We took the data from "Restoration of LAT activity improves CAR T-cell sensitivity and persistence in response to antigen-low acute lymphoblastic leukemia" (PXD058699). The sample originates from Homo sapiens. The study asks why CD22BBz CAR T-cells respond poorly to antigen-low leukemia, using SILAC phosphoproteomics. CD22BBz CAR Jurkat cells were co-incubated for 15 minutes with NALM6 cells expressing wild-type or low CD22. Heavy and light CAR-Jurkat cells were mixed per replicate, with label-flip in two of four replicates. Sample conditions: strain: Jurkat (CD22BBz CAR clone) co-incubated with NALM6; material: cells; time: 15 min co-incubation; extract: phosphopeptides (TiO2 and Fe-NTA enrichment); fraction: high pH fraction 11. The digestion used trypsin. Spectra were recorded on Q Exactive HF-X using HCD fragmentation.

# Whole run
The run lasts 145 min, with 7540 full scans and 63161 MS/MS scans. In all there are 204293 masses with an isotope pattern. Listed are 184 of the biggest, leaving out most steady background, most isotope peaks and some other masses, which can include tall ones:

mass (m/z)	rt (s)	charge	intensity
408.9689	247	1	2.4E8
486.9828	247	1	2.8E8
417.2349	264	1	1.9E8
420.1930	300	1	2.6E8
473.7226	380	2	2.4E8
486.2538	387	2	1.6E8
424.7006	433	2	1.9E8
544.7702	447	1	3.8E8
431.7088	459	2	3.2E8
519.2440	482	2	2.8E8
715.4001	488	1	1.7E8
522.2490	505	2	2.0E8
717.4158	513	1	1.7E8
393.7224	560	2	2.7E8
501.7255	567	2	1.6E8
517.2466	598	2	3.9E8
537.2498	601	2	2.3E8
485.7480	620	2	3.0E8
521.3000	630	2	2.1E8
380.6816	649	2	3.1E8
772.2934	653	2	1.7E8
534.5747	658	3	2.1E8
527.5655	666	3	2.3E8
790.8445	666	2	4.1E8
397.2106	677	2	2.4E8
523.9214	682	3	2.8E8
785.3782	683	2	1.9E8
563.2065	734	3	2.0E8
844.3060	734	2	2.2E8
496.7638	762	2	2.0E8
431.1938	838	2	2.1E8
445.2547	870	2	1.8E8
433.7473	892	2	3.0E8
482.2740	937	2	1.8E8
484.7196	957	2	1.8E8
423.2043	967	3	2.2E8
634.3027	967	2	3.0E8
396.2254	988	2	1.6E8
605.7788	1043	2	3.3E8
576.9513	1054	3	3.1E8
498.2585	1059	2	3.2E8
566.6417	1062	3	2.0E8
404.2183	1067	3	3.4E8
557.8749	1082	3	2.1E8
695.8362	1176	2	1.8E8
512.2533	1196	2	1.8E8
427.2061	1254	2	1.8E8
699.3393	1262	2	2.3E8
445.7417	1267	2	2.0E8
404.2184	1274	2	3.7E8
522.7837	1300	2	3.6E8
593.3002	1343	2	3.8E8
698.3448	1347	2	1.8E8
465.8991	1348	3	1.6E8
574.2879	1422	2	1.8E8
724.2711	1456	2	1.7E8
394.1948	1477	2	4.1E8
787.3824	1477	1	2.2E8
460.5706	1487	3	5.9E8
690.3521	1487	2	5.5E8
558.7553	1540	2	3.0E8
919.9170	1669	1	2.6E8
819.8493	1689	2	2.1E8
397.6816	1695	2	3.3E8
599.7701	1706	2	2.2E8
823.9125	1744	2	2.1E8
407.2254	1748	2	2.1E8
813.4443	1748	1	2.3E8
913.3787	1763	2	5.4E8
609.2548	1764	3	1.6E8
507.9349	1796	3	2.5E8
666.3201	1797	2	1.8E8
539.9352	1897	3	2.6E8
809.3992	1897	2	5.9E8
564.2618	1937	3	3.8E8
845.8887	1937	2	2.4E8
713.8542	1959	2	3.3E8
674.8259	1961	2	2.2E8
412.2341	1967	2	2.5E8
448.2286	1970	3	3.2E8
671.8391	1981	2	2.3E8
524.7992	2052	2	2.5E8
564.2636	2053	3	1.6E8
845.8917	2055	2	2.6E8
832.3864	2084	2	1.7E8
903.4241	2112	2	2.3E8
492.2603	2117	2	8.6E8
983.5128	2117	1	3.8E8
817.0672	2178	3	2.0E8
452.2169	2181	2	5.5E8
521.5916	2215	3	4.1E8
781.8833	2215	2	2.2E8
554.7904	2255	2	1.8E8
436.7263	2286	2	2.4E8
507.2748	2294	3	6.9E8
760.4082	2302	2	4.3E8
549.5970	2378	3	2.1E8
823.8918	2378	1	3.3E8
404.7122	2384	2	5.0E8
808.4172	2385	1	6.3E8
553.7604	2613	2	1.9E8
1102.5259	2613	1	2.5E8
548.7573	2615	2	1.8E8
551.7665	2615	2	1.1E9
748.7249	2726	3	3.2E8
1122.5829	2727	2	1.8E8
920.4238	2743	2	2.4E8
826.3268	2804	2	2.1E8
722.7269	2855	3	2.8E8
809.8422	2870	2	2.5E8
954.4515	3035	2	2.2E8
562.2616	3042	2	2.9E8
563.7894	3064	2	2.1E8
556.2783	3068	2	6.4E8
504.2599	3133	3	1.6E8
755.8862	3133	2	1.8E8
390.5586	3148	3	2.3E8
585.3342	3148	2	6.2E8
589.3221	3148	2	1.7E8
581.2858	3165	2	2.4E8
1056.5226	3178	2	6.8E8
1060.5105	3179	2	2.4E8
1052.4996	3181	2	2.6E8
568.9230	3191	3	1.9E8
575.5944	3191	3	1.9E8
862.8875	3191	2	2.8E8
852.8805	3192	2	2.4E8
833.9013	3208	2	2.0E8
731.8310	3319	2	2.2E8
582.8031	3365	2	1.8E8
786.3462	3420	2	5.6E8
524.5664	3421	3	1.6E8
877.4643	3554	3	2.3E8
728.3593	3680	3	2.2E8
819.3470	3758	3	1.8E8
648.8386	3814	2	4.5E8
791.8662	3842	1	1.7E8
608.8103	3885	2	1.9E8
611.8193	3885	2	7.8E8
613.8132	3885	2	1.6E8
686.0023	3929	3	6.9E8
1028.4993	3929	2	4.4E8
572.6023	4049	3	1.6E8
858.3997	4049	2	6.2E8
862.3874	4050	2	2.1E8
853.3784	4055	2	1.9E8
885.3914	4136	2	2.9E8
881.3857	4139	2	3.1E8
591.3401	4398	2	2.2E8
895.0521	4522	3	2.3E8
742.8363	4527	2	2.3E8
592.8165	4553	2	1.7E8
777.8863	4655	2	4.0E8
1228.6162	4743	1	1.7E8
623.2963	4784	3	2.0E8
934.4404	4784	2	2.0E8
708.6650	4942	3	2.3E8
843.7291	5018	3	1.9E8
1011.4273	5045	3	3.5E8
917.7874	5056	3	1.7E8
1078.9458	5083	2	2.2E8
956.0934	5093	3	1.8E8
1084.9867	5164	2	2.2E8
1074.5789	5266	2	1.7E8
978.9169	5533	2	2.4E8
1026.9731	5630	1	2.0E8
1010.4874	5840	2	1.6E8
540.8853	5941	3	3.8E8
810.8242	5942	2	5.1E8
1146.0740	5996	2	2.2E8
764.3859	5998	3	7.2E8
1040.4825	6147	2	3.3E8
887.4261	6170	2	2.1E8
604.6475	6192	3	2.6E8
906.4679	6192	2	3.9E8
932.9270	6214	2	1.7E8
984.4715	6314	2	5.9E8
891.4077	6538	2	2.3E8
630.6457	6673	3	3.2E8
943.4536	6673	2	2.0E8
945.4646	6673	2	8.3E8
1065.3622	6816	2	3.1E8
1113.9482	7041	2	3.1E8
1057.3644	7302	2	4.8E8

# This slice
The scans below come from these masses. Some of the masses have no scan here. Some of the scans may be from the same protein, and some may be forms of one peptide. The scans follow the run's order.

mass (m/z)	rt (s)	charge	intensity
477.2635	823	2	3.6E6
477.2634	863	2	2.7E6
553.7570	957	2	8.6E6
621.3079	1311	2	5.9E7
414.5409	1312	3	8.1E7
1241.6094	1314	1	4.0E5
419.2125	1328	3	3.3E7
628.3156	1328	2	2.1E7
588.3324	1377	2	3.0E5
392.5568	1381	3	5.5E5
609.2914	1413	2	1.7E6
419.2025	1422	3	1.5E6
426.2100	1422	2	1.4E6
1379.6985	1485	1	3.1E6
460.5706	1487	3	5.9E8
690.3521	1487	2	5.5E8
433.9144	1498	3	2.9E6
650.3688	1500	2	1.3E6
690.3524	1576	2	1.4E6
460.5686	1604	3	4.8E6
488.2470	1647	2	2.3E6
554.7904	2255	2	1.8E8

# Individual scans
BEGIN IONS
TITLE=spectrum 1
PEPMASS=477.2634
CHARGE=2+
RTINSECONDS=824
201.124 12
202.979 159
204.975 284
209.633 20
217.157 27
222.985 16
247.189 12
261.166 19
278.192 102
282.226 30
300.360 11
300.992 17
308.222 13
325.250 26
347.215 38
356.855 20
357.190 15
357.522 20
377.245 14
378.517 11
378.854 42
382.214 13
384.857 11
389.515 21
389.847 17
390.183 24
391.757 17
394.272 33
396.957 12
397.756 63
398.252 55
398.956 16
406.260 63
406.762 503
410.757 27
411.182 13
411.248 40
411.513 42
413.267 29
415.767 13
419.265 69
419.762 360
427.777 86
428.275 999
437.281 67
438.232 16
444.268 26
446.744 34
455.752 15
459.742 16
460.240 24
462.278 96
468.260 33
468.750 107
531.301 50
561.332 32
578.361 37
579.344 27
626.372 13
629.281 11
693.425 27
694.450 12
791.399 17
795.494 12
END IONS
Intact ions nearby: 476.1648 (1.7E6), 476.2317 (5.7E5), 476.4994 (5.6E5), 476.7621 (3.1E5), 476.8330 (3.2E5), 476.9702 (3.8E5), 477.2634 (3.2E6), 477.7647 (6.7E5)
Assignment: R[Label:13C(6)]R[Label:13C(6)]S[Phospho]PSPR[Label:13C(6)]
How sure: 85%
Also possible: R[Label:13C(6)]R[Label:13C(6)]SPS[Phospho]PR[Label:13C(6)] (prob. 10%)
The fragments leave the site open.
Assigned peaks, taking the likeliest candidate: 428.28 parent-H3PO4^2+, 468.75 parent-NH3^2+, 278.19 y2, 462.28 y4, 531.30 y5-H3PO4, 347.22 y3-H2O, 578.36 b5-H3PO4, 468.26 parent-H2O^2+, 394.27 b3-H3PO4, 693.43 y6-H3PO4, 444.27 y4-H2O, 325.25 b2, 261.17 y2-NH3, 791.40 y6, 308.22 b2-NH3, 629.28 y5

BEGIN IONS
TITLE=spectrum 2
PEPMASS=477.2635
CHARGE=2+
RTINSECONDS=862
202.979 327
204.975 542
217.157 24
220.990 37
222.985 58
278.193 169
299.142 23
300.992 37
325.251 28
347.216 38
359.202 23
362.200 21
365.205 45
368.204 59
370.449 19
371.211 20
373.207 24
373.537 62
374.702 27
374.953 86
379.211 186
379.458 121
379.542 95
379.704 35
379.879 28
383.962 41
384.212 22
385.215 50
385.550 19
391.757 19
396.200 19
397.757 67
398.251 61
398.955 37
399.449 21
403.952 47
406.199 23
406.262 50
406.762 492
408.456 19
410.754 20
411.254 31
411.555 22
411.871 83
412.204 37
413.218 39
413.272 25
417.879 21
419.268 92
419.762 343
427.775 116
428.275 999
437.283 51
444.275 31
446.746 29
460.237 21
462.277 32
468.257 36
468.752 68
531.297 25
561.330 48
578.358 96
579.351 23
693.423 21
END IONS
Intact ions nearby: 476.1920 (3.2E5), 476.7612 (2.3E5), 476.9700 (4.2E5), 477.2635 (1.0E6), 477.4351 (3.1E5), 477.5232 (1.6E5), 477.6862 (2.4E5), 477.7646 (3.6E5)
Assignment: R[Label:13C(6)]R[Label:13C(6)]SPS[Phospho]PR[Label:13C(6)]
How sure: 30%
Also possible: R[Label:13C(6)]R[Label:13C(6)]S[Phospho]PSPR[Label:13C(6)] (prob. 25%)
The fragments leave the site open.
Assigned peaks, taking the likeliest candidate: 428.28 parent-H3PO4^2+, 278.19 y2, 578.36 b5-H3PO4, 468.75 parent-NH3^2+, 347.22 y3-H3PO4, 468.26 parent-H2O^2+, 444.28 y4-H3PO4, 325.25 b2, 531.30 y5-H3PO4, 693.42 y6-H3PO4, 396.20 y6^2+

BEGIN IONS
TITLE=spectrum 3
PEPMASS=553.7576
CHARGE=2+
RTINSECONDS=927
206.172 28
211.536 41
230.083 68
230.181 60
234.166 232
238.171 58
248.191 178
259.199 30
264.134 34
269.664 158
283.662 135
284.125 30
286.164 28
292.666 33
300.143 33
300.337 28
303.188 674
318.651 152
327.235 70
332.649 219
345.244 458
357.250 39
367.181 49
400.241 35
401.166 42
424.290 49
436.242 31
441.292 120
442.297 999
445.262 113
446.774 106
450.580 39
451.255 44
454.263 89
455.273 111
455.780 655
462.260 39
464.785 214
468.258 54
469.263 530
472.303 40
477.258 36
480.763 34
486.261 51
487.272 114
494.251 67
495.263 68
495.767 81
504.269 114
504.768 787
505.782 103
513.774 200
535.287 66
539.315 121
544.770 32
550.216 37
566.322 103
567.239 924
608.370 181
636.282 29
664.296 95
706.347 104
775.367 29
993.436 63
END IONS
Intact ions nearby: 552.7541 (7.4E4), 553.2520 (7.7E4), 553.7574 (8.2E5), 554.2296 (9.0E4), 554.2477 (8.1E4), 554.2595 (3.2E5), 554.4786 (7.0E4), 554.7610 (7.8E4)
Assignment: R[Label:13C(6)]AS[Phospho]PS[Phospho]PPPK[Label:2H(4)]
How sure: 99%
Assigned peaks: 442.30 y4, 567.24 b5-H3PO4, 504.77 parent-H3PO4^2+, 303.19 b3-H3PO4, 345.24 y3, 234.17 b2, 332.65 b6-H3PO4^2+, 608.37 y6-H3PO4, 248.19 y2, 706.35 y6, 664.30 b6-H3PO4, 327.24 y3-H2O, 230.18 y2-H2O, 424.29 y4-H2O, 401.17 b3, 400.24 b4-H3PO4, 284.13 b5-H3PO4^2+, 775.37 y7-H3PO4, 206.17 a2

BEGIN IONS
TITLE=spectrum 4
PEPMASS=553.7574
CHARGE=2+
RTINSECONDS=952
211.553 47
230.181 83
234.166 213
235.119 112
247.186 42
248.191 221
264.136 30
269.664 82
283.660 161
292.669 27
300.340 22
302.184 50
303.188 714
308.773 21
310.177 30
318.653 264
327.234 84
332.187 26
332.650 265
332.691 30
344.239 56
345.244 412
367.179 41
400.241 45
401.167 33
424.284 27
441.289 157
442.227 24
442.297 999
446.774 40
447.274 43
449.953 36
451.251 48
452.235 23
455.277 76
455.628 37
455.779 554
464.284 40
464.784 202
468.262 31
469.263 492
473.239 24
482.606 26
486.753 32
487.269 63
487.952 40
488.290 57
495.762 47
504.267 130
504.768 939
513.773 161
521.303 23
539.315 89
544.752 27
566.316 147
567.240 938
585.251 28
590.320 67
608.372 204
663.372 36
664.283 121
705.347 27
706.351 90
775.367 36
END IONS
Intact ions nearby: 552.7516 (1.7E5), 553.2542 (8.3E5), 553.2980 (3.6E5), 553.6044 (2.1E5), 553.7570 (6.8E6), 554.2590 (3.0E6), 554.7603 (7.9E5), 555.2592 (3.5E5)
Same precursor as scan 3 and at about the same time. Shared peaks include that scan's b2, b3, y2, y3, y4 and y6.
Assignment: R[Label:13C(6)]AS[Phospho]PS[Phospho]PPPK[Label:2H(4)]
How sure: 99%
Assigned peaks: 442.30 y4, 504.77 parent-H3PO4^2+, 567.24 b5-H3PO4, 303.19 b3-H3PO4, 345.24 y3, 332.65 b6-H3PO4^2+, 248.19 y2, 234.17 b2, 608.37 y6-H3PO4, 706.35 y6, 327.23 y3-H2O, 230.18 y2-H2O, 400.24 b4-H3PO4, 775.37 y7-H3PO4, 401.17 b3, 544.75 parent-H2O^2+, 424.28 y4-H2O

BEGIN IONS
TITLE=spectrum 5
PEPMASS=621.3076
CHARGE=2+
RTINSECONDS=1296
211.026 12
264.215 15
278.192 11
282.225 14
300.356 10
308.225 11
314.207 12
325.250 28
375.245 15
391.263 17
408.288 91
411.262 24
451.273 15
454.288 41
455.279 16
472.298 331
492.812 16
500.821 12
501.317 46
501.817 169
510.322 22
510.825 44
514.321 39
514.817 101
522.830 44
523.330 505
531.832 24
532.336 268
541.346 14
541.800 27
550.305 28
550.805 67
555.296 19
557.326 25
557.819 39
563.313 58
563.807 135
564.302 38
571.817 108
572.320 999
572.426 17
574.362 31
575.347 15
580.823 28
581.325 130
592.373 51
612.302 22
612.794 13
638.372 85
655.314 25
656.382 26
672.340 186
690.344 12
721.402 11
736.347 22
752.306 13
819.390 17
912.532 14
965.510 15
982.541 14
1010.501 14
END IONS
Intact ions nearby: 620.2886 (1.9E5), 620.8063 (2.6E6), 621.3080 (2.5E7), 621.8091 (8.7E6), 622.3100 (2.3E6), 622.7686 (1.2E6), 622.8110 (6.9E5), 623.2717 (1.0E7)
Assignment: R[Label:13C(6)]R[Label:13C(6)]T[Phospho]PS[Phospho]PPPR[Label:13C(6)]
How sure: 99%
Assigned peaks: 572.32 parent-H3PO4^2+, 472.30 y4, 672.34 b5-H3PO4, 408.29 b3-H3PO4, 638.37 y6-H3PO4, 454.29 y4-H2O, 325.25 b2, 736.35 y6, 612.30 parent-H2O^2+, 819.39 y7-H3PO4, 375.25 y3, 752.31 b5-H2O, 612.79 parent-NH3^2+, 308.23 b2-NH3, 278.19 y2

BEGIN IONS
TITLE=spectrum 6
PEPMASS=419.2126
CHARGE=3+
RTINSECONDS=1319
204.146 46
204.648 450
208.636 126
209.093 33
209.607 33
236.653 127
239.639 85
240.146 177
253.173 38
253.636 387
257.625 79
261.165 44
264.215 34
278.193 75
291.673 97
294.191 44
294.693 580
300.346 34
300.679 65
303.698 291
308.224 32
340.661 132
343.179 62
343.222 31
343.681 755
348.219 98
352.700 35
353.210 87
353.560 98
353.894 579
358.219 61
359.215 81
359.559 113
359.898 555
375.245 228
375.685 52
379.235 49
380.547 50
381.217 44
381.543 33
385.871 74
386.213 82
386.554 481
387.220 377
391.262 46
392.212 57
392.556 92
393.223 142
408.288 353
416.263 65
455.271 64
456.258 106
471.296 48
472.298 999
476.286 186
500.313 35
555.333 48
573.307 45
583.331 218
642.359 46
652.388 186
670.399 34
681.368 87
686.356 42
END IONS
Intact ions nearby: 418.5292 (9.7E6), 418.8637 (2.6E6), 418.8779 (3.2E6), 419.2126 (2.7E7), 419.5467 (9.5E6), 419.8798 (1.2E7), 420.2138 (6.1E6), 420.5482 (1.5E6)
Assignment: R[Label:13C(6)]R[Label:13C(6)]T[Phospho]PT[Phospho]PPPR[Label:13C(6)]
How sure: 99%
Assigned peaks: 472.30 y4, 343.68 b5-H3PO4^2+, 386.55 parent-H3PO4^3+, 204.65 b3-H3PO4^2+, 253.64 b3^2+, 408.29 b3-H3PO4, 375.25 y3, 652.39 y6-H3PO4, 236.65 y4^2+, 278.19 y2, 455.27 y4-NH3, 358.22 y3-NH3, 392.21 b6-H3PO4^2+, 375.69 y6^2+, 555.33 y5-H3PO4, 261.17 y2-NH3, 686.36 b5-H3PO4, 253.17 b4-H3PO4^2+, 308.22 b2-NH3

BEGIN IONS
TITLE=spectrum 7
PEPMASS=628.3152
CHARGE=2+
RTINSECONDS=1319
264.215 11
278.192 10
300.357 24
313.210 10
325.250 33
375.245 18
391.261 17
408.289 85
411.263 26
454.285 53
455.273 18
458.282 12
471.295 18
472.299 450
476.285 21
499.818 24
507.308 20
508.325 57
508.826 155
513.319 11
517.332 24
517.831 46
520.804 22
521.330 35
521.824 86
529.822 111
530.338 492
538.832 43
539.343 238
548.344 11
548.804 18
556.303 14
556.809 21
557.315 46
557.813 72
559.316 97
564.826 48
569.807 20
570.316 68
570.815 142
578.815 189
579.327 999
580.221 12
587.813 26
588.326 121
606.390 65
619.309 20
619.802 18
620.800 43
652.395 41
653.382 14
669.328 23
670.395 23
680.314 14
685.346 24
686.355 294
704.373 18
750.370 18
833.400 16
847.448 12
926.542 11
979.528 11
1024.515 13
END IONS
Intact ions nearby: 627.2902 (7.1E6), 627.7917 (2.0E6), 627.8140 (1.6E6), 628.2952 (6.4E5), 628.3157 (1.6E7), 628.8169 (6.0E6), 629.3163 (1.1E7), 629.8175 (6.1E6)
The same neutral mass as scan 6, at another charge and at about the same time. Shared peaks include that scan's y2, y3 and y4.
Assignment: R[Label:13C(6)]R[Label:13C(6)]T[Phospho]PT[Phospho]PPPR[Label:13C(6)]
How sure: 99%
Assigned peaks: 579.33 parent-H3PO4^2+, 472.30 y4, 686.36 b5-H3PO4, 408.29 b3-H3PO4, 454.29 y4-H2O, 325.25 b2, 619.31 parent-H2O^2+, 375.25 y3, 750.37 y6, 619.80 parent-NH3^2+, 455.27 y4-NH3, 833.40 y7-H3PO4, 278.19 y2

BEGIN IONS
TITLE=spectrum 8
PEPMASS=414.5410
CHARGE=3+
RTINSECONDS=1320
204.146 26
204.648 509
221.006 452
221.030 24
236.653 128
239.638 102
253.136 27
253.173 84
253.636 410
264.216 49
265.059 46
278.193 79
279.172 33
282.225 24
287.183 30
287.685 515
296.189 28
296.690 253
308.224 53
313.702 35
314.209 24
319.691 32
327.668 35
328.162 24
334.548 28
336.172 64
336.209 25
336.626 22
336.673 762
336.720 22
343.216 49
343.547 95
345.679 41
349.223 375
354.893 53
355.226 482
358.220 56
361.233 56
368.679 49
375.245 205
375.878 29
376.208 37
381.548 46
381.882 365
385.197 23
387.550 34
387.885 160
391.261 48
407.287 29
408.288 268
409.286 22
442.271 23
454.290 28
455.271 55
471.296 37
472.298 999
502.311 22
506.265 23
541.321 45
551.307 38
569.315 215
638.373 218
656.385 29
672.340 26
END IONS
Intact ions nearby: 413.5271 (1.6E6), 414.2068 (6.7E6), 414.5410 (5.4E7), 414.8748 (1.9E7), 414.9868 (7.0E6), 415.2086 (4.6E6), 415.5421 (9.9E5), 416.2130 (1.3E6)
The same neutral mass as scan 5, at another charge and at about the same time. Shared peaks include scan 5's y2, y3 and y4.
Assignment: R[Label:13C(6)]R[Label:13C(6)]T[Phospho]PS[Phospho]PPPR[Label:13C(6)]
How sure: 99%
Assigned peaks: 472.30 y4, 336.67 b5-H3PO4^2+, 204.65 b3-H3PO4^2+, 253.64 b3^2+, 381.88 parent-H3PO4^3+, 408.29 b3-H3PO4, 638.37 y6-H3PO4, 375.25 y3, 236.65 y4^2+, 253.17 b4-H3PO4^2+, 278.19 y2, 358.22 y3-NH3, 455.27 y4-NH3, 308.22 b2-NH3, 368.68 y6^2+, 265.06 int(PS[Phospho]), 541.32 y5-H3PO4, 319.69 y6-H3PO4^2+, 454.29 y4-H2O, 672.34 b5-H3PO4, 506.27 b3, 385.20 b6-H3PO4^2+

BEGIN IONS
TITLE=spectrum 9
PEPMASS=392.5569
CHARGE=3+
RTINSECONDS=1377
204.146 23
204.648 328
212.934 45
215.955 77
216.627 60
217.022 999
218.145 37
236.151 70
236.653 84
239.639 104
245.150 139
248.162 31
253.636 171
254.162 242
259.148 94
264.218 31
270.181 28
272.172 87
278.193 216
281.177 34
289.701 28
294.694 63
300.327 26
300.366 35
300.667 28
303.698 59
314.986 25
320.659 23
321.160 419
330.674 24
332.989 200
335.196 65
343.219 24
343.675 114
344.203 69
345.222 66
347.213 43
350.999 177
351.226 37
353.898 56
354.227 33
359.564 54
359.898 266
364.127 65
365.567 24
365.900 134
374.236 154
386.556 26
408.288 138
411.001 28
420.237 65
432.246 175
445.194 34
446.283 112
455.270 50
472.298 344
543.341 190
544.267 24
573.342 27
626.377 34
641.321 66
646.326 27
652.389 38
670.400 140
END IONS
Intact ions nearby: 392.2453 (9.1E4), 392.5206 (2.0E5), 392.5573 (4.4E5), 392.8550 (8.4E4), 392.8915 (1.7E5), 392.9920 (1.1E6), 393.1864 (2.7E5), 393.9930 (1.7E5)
Relative to scan 7, this peptide measures about 79.97 Da lighter. Shared peaks include that scan's y2 and y4. Shifted by that mass: scan 7's y6 to 670.40.
Assignment: R[Label:13C(6)]R[Label:13C(6)]T[Phospho]PTPPPR[Label:13C(6)]
How sure: 95%
Assigned peaks: 472.30 y4, 204.65 b3-H3PO4^2+, 359.90 parent-H3PO4^3+, 278.19 y2, 253.64 b3^2+, 670.40 y6, 408.29 b3-H3PO4, 236.65 y4^2+, 303.70 b5-H3PO4^2+, 455.27 y4-NH3, 652.39 y6-H2O, 573.34 y5, 386.56 parent-H2O^3+

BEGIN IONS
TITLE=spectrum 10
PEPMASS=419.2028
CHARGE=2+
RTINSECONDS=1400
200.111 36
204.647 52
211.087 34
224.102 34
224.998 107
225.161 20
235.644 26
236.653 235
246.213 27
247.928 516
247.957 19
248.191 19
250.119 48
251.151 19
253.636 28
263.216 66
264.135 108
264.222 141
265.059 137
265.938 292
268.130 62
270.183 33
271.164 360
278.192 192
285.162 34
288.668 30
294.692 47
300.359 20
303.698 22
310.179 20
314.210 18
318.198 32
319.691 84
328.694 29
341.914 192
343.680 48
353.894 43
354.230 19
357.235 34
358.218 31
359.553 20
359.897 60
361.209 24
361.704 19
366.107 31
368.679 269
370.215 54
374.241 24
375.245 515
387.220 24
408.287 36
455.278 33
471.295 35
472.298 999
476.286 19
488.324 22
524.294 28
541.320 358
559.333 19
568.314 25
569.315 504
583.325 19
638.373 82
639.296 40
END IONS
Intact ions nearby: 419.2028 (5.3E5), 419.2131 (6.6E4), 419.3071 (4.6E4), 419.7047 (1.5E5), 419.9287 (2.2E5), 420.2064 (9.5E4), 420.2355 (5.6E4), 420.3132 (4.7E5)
Against scan 5, this peptide measures about 404.21 Da lighter. Recurring here: scan 5's y2, y3 and y4.
Assignment: TPS[Phospho]PPPR[Label:13C(6)]
How sure: 99%
Assigned peaks: 472.30 y4, 375.25 y3, 271.16 y5-H3PO4^2+, 541.32 y5-H3PO4, 368.68 y6^2+, 236.65 y4^2+, 278.19 y2, 265.06 int(PS[Phospho]), 319.69 y6-H3PO4^2+, 638.37 y6-H3PO4, 268.13 b3-H3PO4, 370.22 parent-H3PO4^2+, 639.30 y5, 357.24 y3-H2O, 358.22 y3-NH3, 366.11 b3

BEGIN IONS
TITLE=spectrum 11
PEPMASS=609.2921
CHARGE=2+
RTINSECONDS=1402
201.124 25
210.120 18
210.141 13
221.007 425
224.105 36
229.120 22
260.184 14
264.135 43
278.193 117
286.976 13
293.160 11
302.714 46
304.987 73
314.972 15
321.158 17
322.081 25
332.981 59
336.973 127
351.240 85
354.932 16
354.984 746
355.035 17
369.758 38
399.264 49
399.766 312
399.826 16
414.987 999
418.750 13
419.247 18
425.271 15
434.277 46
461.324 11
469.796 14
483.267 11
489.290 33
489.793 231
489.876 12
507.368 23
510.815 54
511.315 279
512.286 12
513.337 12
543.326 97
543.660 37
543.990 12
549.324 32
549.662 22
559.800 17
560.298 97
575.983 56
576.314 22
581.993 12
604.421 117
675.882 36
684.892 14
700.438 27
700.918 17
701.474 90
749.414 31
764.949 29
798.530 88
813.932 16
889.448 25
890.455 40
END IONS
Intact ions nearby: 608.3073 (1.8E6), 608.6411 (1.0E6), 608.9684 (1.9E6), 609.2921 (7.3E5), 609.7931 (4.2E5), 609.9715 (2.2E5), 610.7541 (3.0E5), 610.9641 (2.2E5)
Assignment: T[Phospho]AS[Phospho]PPPPPK[Label:2H(4)]R[Label:13C(6)]
How sure: 98%
Assigned peaks: 399.77 y7^2+, 604.42 y5, 701.47 y6, 798.53 y7, 351.24 y6^2+, 302.71 y5^2+, 434.28 y8-H3PO4^2+, 322.08 b3-H3PO4, 507.37 y4, 469.80 y9-H3PO4^2+, 483.27 y8^2+

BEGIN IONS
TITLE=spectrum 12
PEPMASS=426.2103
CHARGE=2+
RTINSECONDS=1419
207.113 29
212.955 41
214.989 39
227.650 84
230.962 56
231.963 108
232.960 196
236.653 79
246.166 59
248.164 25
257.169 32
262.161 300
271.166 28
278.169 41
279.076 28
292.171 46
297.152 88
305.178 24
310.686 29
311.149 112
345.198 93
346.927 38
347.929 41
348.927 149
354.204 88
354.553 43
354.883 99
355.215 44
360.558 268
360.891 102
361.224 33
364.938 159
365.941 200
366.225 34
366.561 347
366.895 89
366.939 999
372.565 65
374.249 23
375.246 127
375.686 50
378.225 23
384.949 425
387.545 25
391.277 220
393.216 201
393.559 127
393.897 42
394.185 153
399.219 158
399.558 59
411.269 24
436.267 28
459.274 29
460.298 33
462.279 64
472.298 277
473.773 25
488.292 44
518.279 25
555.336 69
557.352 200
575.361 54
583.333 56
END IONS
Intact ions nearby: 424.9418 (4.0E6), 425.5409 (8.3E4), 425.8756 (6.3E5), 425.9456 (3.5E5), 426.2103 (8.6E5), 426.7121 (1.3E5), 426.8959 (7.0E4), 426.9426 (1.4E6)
Assignment: no confident match

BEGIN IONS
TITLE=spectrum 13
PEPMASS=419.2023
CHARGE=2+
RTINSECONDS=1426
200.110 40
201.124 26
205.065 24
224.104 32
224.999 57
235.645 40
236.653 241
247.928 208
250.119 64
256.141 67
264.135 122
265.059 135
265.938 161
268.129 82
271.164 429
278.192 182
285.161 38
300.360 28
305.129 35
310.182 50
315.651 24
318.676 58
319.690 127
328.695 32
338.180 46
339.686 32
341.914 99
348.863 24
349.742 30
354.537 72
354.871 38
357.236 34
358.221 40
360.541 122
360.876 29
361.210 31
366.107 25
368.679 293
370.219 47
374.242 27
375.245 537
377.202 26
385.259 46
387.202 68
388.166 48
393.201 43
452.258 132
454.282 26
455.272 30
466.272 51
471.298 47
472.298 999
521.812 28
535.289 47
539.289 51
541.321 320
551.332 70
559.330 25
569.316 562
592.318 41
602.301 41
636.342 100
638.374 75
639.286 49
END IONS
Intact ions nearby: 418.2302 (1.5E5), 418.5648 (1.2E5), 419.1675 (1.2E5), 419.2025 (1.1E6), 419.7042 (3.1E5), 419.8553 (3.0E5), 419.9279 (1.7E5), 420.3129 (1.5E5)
The same precursor as scan 10 and at about the same time. Shared peaks include that scan's b3, y2, y3, y4, y4^2+ and y6^2+.
Assignment: TPS[Phospho]PPPR[Label:13C(6)]
How sure: 99%
Assigned peaks: 472.30 y4, 375.25 y3, 271.16 y5-H3PO4^2+, 541.32 y5-H3PO4, 368.68 y6^2+, 236.65 y4^2+, 278.19 y2, 265.06 int(PS[Phospho]), 319.69 y6-H3PO4^2+, 268.13 b3-H3PO4, 638.37 y6-H3PO4, 358.22 y3-NH3, 357.24 y3-H2O, 455.27 y4-NH3, 366.11 b3

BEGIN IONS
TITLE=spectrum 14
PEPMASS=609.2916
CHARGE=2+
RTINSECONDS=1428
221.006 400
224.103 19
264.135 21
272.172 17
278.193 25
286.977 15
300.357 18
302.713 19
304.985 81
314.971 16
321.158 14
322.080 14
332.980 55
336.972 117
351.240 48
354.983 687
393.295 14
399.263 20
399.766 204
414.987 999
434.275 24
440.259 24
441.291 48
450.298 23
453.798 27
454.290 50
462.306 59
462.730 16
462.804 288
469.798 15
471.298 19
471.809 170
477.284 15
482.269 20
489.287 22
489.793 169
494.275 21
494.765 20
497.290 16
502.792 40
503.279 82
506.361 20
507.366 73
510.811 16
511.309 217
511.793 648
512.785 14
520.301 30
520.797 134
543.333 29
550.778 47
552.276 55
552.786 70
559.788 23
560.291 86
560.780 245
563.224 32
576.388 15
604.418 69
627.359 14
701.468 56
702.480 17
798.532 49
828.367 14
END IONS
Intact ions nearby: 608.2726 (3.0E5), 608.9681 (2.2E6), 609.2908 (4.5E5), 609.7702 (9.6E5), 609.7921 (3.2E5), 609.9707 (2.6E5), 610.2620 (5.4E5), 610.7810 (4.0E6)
The same precursor as scan 11 and at about the same time. Recurring here: scan 11's y4, y5, y5^2+, y6, y6^2+, y7 and y7^2+.
Assignment: T[Phospho]AS[Phospho]PPPPPK[Label:2H(4)]R[Label:13C(6)]
How sure: 90%
Assigned peaks: 399.77 y7^2+, 507.37 y4, 604.42 y5, 701.47 y6, 798.53 y7, 351.24 y6^2+, 434.28 y8-H3PO4^2+, 302.71 y5^2+, 469.80 y9-H3PO4^2+, 322.08 b3-H3PO4

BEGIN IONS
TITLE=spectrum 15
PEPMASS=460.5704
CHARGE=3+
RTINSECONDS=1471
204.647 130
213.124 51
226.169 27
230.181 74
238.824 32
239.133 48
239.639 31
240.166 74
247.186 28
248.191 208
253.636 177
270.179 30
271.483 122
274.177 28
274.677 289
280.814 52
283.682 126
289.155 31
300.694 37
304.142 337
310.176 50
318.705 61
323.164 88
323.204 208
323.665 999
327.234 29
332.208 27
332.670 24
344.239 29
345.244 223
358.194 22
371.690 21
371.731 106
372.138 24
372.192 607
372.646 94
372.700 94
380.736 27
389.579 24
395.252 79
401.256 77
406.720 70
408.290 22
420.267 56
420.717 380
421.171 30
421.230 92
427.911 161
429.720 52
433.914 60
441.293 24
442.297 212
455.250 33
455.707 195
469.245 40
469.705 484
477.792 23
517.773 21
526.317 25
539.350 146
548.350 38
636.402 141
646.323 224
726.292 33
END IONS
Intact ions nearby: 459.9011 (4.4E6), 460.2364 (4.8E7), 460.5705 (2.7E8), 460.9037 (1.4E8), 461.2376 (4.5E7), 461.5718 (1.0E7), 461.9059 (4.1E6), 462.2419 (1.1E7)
Assignment: R[Label:13C(6)]R[Label:13C(6)]T[Phospho]AS[Phospho]PPPPPK[Label:2H(4)]
How sure: 99%
Assigned peaks: 323.67 b5-H3PO4^2+, 372.19 b6-H3PO4^2+, 469.71 b7^2+, 420.72 b7-H3PO4^2+, 646.32 b5-H3PO4, 345.24 y3, 442.30 y4, 248.19 y2, 253.64 b3^2+, 427.91 parent-H3PO4^3+, 539.35 y5, 636.40 y6, 204.65 b3-H3PO4^2+, 230.18 y2-H2O, 240.17 b4-H3PO4^2+, 318.71 y6^2+, 469.25 b8-H3PO4^2+, 726.29 b5-H2O, 289.16 b4^2+, 270.18 y5^2+, 327.23 y3-H2O, 408.29 b3-H3PO4, 517.77 b9-H3PO4^2+

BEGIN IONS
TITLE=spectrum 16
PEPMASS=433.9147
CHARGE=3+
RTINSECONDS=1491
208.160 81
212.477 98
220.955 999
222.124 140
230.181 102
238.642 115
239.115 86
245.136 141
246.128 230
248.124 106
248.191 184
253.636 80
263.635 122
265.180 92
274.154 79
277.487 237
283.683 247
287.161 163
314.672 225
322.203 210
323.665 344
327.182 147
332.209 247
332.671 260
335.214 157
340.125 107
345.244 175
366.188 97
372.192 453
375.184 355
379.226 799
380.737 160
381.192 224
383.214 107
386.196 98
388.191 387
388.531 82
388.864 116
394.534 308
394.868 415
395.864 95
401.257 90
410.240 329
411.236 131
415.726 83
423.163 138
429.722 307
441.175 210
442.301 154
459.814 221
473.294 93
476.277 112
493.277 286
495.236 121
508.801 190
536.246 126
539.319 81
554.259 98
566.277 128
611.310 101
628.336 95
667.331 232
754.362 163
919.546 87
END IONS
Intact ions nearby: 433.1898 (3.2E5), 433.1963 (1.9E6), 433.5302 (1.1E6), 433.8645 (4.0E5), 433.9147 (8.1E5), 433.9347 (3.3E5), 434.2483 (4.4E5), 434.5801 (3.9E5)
Relative to scan 15, this peptide measures about 79.97 Da lighter. The peaks in common include that scan's y2, y3 and y4. Shifted by that mass, divided by the ion's charge: scan 15's b7^2+ to 429.72.
Assignment: R[Label:13C(6)]R[Label:13C(6)]TAS[Phospho]PPPPPK[Label:2H(4)]
How sure: 85%
Also possible: R[Label:13C(6)]R[Label:13C(6)]T[Phospho]ASPPPPPK[Label:2H(4)] (prob. 10%)
The fragments leave the site open.
Assigned peaks, taking the likeliest candidate: 372.19 b6-H2O^2+, 323.67 b5-H2O^2+, 429.72 b7^2+, 332.67 b5^2+, 283.68 b5-H3PO4^2+, 332.21 b6-H3PO4^2+, 381.19 b6^2+, 248.19 y2, 345.24 y3, 380.74 b7-H3PO4^2+, 335.21 int(R[Label:13C(6)]TA), 442.30 y4, 230.18 y2-H2O, 401.26 parent-H3PO4^3+

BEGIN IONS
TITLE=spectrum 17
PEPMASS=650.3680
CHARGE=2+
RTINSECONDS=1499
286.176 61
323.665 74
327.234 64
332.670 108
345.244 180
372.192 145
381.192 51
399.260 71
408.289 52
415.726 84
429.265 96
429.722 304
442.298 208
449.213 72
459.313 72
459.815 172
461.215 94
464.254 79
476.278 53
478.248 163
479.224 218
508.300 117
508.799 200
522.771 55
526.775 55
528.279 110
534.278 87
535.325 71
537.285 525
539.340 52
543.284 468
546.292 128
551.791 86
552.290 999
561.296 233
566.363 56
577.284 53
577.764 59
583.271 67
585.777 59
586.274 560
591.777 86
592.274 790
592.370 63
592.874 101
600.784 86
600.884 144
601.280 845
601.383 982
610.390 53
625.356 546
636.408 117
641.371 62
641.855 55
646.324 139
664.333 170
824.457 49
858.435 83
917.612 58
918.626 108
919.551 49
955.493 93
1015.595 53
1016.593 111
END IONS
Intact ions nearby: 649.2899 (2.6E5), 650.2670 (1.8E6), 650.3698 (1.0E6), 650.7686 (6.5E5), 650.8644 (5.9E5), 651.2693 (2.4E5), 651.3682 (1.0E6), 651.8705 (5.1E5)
The same neutral mass as scan 16, at another charge and at about the same time. A modification may sit on another residue here, which would move the fragments between the two sites. Shared peaks include that scan's b5^2+, b6^2+, b7^2+, y3 and y4.
Assignment: R[Label:13C(6)]R[Label:13C(6)]T[Phospho]ASPPPPPK[Label:2H(4)]
How sure: 60%
Also possible: R[Label:13C(6)]R[Label:13C(6)]TAS[Phospho]PPPPPK[Label:2H(4)] (prob. 40%)
The fragments leave the site open.
Assigned peaks, taking the likeliest candidate: 601.38 parent-H3PO4^2+, 429.72 b7^2+, 442.30 y4, 345.24 y3, 664.33 b5, 478.25 b8^2+, 372.19 b6-H2O^2+, 646.32 b5-H2O, 636.41 y6, 332.67 b5^2+, 429.27 b8-H3PO4^2+, 955.49 b8, 858.44 b7, 323.67 b5-H2O^2+, 327.23 y3-H2O, 641.37 parent-H2O^2+, 566.36 b5-H3PO4, 641.86 parent-NH3^2+, 526.78 b9^2+, 539.34 y5, 408.29 b3-H3PO4, 381.19 b6^2+

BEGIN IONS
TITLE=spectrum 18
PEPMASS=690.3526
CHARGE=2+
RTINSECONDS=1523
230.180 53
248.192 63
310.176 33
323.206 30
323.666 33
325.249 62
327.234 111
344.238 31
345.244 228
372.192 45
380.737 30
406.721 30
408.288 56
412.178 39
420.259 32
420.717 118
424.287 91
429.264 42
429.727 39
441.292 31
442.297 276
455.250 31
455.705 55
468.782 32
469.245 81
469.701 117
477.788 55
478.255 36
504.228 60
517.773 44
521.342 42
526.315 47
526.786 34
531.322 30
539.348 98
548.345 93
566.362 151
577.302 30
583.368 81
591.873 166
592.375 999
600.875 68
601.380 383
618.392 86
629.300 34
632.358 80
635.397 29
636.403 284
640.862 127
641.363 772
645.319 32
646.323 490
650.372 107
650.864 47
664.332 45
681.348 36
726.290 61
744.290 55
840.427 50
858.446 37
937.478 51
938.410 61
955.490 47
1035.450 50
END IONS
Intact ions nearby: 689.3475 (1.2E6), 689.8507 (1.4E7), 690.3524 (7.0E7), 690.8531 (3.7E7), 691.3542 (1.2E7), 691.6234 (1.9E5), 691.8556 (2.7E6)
Same neutral mass as scan 15, in a different charge state. Shared peaks include that scan's b7^2+, y2, y3, y4, y5 and y6.
Assignment: R[Label:13C(6)]R[Label:13C(6)]T[Phospho]AS[Phospho]PPPPPK[Label:2H(4)]
How sure: 99%
Assigned peaks: 641.36 parent-H3PO4^2+, 646.32 b5-H3PO4, 636.40 y6, 442.30 y4, 345.24 y3, 420.72 b7-H3PO4^2+, 469.70 b7^2+, 327.23 y3-H2O, 539.35 y5, 424.29 y4-H2O, 469.25 b8-H3PO4^2+, 248.19 y2, 325.25 b2, 938.41 b7, 726.29 b5-H2O, 408.29 b3-H3PO4, 744.29 b5, 230.18 y2-H2O, 937.48 b8-H3PO4, 840.43 b7-H3PO4, 1035.45 b8, 372.19 b6-H3PO4^2+, 517.77 b9-H3PO4^2+, 412.18 b6-H2O^2+, 681.35 parent-H2O^2+, 323.67 b5-H3PO4^2+, 577.30 b4

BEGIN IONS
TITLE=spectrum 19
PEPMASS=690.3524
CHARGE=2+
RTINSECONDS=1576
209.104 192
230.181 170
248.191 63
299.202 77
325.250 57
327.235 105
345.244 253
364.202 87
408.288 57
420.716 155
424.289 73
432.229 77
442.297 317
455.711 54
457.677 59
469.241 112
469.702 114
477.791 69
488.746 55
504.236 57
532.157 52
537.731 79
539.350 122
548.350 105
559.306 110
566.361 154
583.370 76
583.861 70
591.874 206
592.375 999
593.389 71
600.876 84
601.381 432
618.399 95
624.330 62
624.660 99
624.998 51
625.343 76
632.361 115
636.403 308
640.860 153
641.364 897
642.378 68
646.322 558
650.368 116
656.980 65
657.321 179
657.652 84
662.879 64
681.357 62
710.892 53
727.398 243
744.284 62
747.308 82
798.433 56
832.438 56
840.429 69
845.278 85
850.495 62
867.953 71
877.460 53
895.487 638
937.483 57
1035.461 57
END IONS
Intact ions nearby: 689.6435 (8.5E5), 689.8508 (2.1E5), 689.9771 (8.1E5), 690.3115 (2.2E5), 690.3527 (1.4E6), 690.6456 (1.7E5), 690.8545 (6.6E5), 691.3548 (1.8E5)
Same precursor as scan 18. Shared peaks include that scan's b2, b7^2+, b8, y2, y3, y4, y5 and y6.
Assignment: R[Label:13C(6)]R[Label:13C(6)]T[Phospho]AS[Phospho]PPPPPK[Label:2H(4)]
How sure: 99%
Assigned peaks: 641.36 parent-H3PO4^2+, 646.32 b5-H3PO4, 442.30 y4, 636.40 y6, 345.24 y3, 230.18 y2-H2O, 420.72 b7-H3PO4^2+, 539.35 y5, 469.70 b7^2+, 469.24 b8-H3PO4^2+, 327.24 y3-H2O, 424.29 y4-H2O, 840.43 b7-H3PO4, 248.19 y2, 325.25 b2, 1035.46 b8, 937.48 b8-H3PO4, 408.29 b3-H3PO4

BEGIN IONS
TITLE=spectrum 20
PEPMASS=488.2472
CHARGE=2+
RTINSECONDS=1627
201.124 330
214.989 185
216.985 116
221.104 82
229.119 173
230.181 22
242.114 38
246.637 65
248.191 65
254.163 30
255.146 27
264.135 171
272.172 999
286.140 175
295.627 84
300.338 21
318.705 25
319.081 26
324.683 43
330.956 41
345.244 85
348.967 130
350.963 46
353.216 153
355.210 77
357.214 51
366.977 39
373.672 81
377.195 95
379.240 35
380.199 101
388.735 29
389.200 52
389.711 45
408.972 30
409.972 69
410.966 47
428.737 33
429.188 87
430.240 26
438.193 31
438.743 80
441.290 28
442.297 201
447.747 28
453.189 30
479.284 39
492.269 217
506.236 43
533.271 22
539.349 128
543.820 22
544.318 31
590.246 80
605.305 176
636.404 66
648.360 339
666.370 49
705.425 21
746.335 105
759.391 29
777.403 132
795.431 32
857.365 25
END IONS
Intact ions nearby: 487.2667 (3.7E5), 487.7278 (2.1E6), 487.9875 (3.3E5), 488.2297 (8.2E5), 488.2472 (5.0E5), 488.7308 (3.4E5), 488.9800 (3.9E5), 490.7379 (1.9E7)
Against scan 16, this peptide measures about 324.24 Da lighter. Recurring here: that scan's y2, y3 and y4.
Assignment: TAS[Phospho]PPPPPK[Label:2H(4)]
How sure: 90%
Assigned peaks: 442.30 y4, 353.22 y7-H3PO4^2+, 539.35 y5, 345.24 y3, 636.40 y6, 248.19 y2, 242.11 b3-H3PO4, 388.74 y8-H3PO4^2+, 318.71 y6^2+, 533.27 b6-H3PO4, 230.18 y2-H2O, 705.43 y7-H3PO4

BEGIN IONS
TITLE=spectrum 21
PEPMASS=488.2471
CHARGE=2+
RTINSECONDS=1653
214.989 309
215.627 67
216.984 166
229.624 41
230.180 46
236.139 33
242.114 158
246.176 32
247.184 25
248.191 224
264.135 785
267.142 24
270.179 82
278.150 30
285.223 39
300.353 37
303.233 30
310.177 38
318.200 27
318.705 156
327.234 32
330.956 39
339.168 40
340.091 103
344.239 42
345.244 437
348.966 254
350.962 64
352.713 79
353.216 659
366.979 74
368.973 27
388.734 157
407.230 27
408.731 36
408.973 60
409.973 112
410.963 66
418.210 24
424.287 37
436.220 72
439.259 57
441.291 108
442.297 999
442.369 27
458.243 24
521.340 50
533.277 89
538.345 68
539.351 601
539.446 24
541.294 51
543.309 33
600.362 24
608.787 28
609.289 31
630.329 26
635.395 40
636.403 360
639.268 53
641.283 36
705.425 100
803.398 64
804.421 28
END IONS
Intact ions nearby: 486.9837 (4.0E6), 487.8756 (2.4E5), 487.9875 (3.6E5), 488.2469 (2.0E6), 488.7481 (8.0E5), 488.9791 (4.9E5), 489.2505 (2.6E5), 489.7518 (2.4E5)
The same precursor as scan 20 and at about the same time. Shared peaks include that scan's y2, y3, y4, y5, y6 and y6^2+.
Assignment: TAS[Phospho]PPPPPK[Label:2H(4)]
How sure: 99%
Assigned peaks: 442.30 y4, 353.22 y7-H3PO4^2+, 539.35 y5, 345.24 y3, 636.40 y6, 248.19 y2, 242.11 b3-H3PO4, 388.73 y8-H3PO4^2+, 318.71 y6^2+, 340.09 b3, 705.43 y7-H3PO4, 533.28 b6-H3PO4, 270.18 y5^2+, 436.22 b5-H3PO4, 803.40 y7, 439.26 parent-H3PO4^2+, 230.18 y2-H2O, 339.17 b4-H3PO4, 424.29 y4-H2O, 327.23 y3-H2O, 630.33 b7-H3PO4

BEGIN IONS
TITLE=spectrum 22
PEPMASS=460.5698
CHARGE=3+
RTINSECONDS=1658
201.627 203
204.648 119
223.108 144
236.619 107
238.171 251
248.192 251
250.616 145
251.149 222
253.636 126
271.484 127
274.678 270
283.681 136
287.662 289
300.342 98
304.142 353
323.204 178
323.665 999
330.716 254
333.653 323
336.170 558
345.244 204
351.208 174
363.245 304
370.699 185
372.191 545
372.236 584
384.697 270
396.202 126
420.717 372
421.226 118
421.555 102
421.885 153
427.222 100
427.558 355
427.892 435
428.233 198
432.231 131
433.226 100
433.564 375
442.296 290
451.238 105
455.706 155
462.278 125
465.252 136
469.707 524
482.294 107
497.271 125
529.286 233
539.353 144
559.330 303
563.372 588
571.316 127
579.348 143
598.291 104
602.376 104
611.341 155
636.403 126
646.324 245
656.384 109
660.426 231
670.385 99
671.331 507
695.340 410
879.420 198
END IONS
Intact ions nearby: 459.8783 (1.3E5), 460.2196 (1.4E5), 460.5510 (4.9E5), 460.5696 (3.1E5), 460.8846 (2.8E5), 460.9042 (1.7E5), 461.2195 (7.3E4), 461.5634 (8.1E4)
Same precursor as scan 15, but 3 min later. The peaks in common include scan 15's b3^2+, b7^2+, y2, y3, y4, y5 and y6.
Assignment: R[Label:13C(6)]R[Label:13C(6)]T[Phospho]AS[Phospho]PPPPPK[Label:2H(4)]
How sure: 99%
Assigned peaks: 323.67 b5-H3PO4^2+, 372.19 b6-H3PO4^2+, 469.71 b7^2+, 420.72 b7-H3PO4^2+, 442.30 y4, 248.19 y2, 646.32 b5-H3PO4, 345.24 y3, 539.35 y5, 636.40 y6, 253.64 b3^2+, 204.65 b3-H3PO4^2+

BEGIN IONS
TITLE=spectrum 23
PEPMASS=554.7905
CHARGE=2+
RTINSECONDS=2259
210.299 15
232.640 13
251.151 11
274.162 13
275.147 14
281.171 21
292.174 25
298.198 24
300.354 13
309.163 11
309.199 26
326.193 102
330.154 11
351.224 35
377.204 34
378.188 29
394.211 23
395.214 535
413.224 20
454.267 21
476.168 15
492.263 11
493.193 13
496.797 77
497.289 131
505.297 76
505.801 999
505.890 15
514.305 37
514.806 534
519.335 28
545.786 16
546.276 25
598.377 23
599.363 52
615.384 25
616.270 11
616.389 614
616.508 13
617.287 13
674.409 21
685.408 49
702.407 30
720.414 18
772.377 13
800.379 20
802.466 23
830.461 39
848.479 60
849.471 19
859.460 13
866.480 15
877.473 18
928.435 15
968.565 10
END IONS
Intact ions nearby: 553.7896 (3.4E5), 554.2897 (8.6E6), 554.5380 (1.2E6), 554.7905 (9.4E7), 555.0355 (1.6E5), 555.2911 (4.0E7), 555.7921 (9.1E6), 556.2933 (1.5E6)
Assignment: R[Label:13C(6)]YS[Phospho]PPIQR[Label:13C(6)]
How sure: 99%
Assigned peaks: 505.80 parent-H3PO4^2+, 616.39 y5, 395.21 b3-H3PO4, 326.19 b2, 848.48 y7-H3PO4, 599.36 y5-NH3, 685.41 y6-H3PO4, 830.46 b7-H3PO4, 702.41 b6-H3PO4, 519.34 y4, 309.20 y2, 546.28 parent-NH3^2+, 292.17 y2-NH3, 298.20 a2, 800.38 b6, 545.79 parent-H2O^2+, 928.44 b7, 476.17 b3-NH3, 493.19 b3, 492.26 b4-H3PO4, 309.16 b2-NH3

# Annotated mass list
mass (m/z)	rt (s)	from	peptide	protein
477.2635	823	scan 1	R[Label:13C(6)]R[Label:13C(6)]S[Phospho]PSPR[Label:13C(6)] (site uncertain)	SRRM1 (or a close relative)
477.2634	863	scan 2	R[Label:13C(6)]R[Label:13C(6)]SPS[Phospho]PR[Label:13C(6)] (only a guess)	SRRM1 (or a close relative), if the peptide is right
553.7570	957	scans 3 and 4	R[Label:13C(6)]AS[Phospho]PS[Phospho]PPPK[Label:2H(4)]	SRRM1
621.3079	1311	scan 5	R[Label:13C(6)]R[Label:13C(6)]T[Phospho]PS[Phospho]PPPR[Label:13C(6)]	SRRM1
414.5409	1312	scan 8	R[Label:13C(6)]R[Label:13C(6)]T[Phospho]PS[Phospho]PPPR[Label:13C(6)]	SRRM1
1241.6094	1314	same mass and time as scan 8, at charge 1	R[Label:13C(6)]R[Label:13C(6)]T[Phospho]PS[Phospho]PPPR[Label:13C(6)]	SRRM1
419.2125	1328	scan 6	R[Label:13C(6)]R[Label:13C(6)]T[Phospho]PT[Phospho]PPPR[Label:13C(6)]	SRRM1
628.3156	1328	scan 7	R[Label:13C(6)]R[Label:13C(6)]T[Phospho]PT[Phospho]PPPR[Label:13C(6)]	SRRM1
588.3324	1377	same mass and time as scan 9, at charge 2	R[Label:13C(6)]R[Label:13C(6)]T[Phospho]PTPPPR[Label:13C(6)]	SRRM1
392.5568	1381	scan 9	R[Label:13C(6)]R[Label:13C(6)]T[Phospho]PTPPPR[Label:13C(6)]	SRRM1
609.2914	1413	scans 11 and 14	T[Phospho]AS[Phospho]PPPPPK[Label:2H(4)]R[Label:13C(6)]	SRRM1
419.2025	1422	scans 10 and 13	TPS[Phospho]PPPR[Label:13C(6)]	SRRM1
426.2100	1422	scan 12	not assigned	-
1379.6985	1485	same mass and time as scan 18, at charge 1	R[Label:13C(6)]R[Label:13C(6)]T[Phospho]AS[Phospho]PPPPPK[Label:2H(4)]	SRRM1
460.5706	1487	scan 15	R[Label:13C(6)]R[Label:13C(6)]T[Phospho]AS[Phospho]PPPPPK[Label:2H(4)]	SRRM1
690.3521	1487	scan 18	R[Label:13C(6)]R[Label:13C(6)]T[Phospho]AS[Phospho]PPPPPK[Label:2H(4)]	SRRM1
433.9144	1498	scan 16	R[Label:13C(6)]R[Label:13C(6)]TAS[Phospho]PPPPPK[Label:2H(4)] (site uncertain)	SRRM1
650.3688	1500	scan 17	R[Label:13C(6)]R[Label:13C(6)]T[Phospho]ASPPPPPK[Label:2H(4)] (site uncertain)	SRRM1
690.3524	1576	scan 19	R[Label:13C(6)]R[Label:13C(6)]T[Phospho]AS[Phospho]PPPPPK[Label:2H(4)]	SRRM1
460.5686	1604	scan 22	R[Label:13C(6)]R[Label:13C(6)]T[Phospho]AS[Phospho]PPPPPK[Label:2H(4)]	SRRM1
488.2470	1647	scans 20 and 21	TAS[Phospho]PPPPPK[Label:2H(4)]	SRRM1
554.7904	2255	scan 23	R[Label:13C(6)]YS[Phospho]PPIQR[Label:13C(6)]	SRRM1

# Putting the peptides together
- Scans 1, 3, 4, 5, 6, 7, 8, 9, 10, 11, 13, 14, 15, 16, 17, 18, 19, 20, 21, 22 and 23: 9 peptides of Serine/arginine repetitive matrix protein 1 (SRRM1, Q8IYB3). These scans cover residues 570-602 and 612-632 of its 904 residues. 1 of the peptides could also come from a close relative. Scan 2 may belong here too.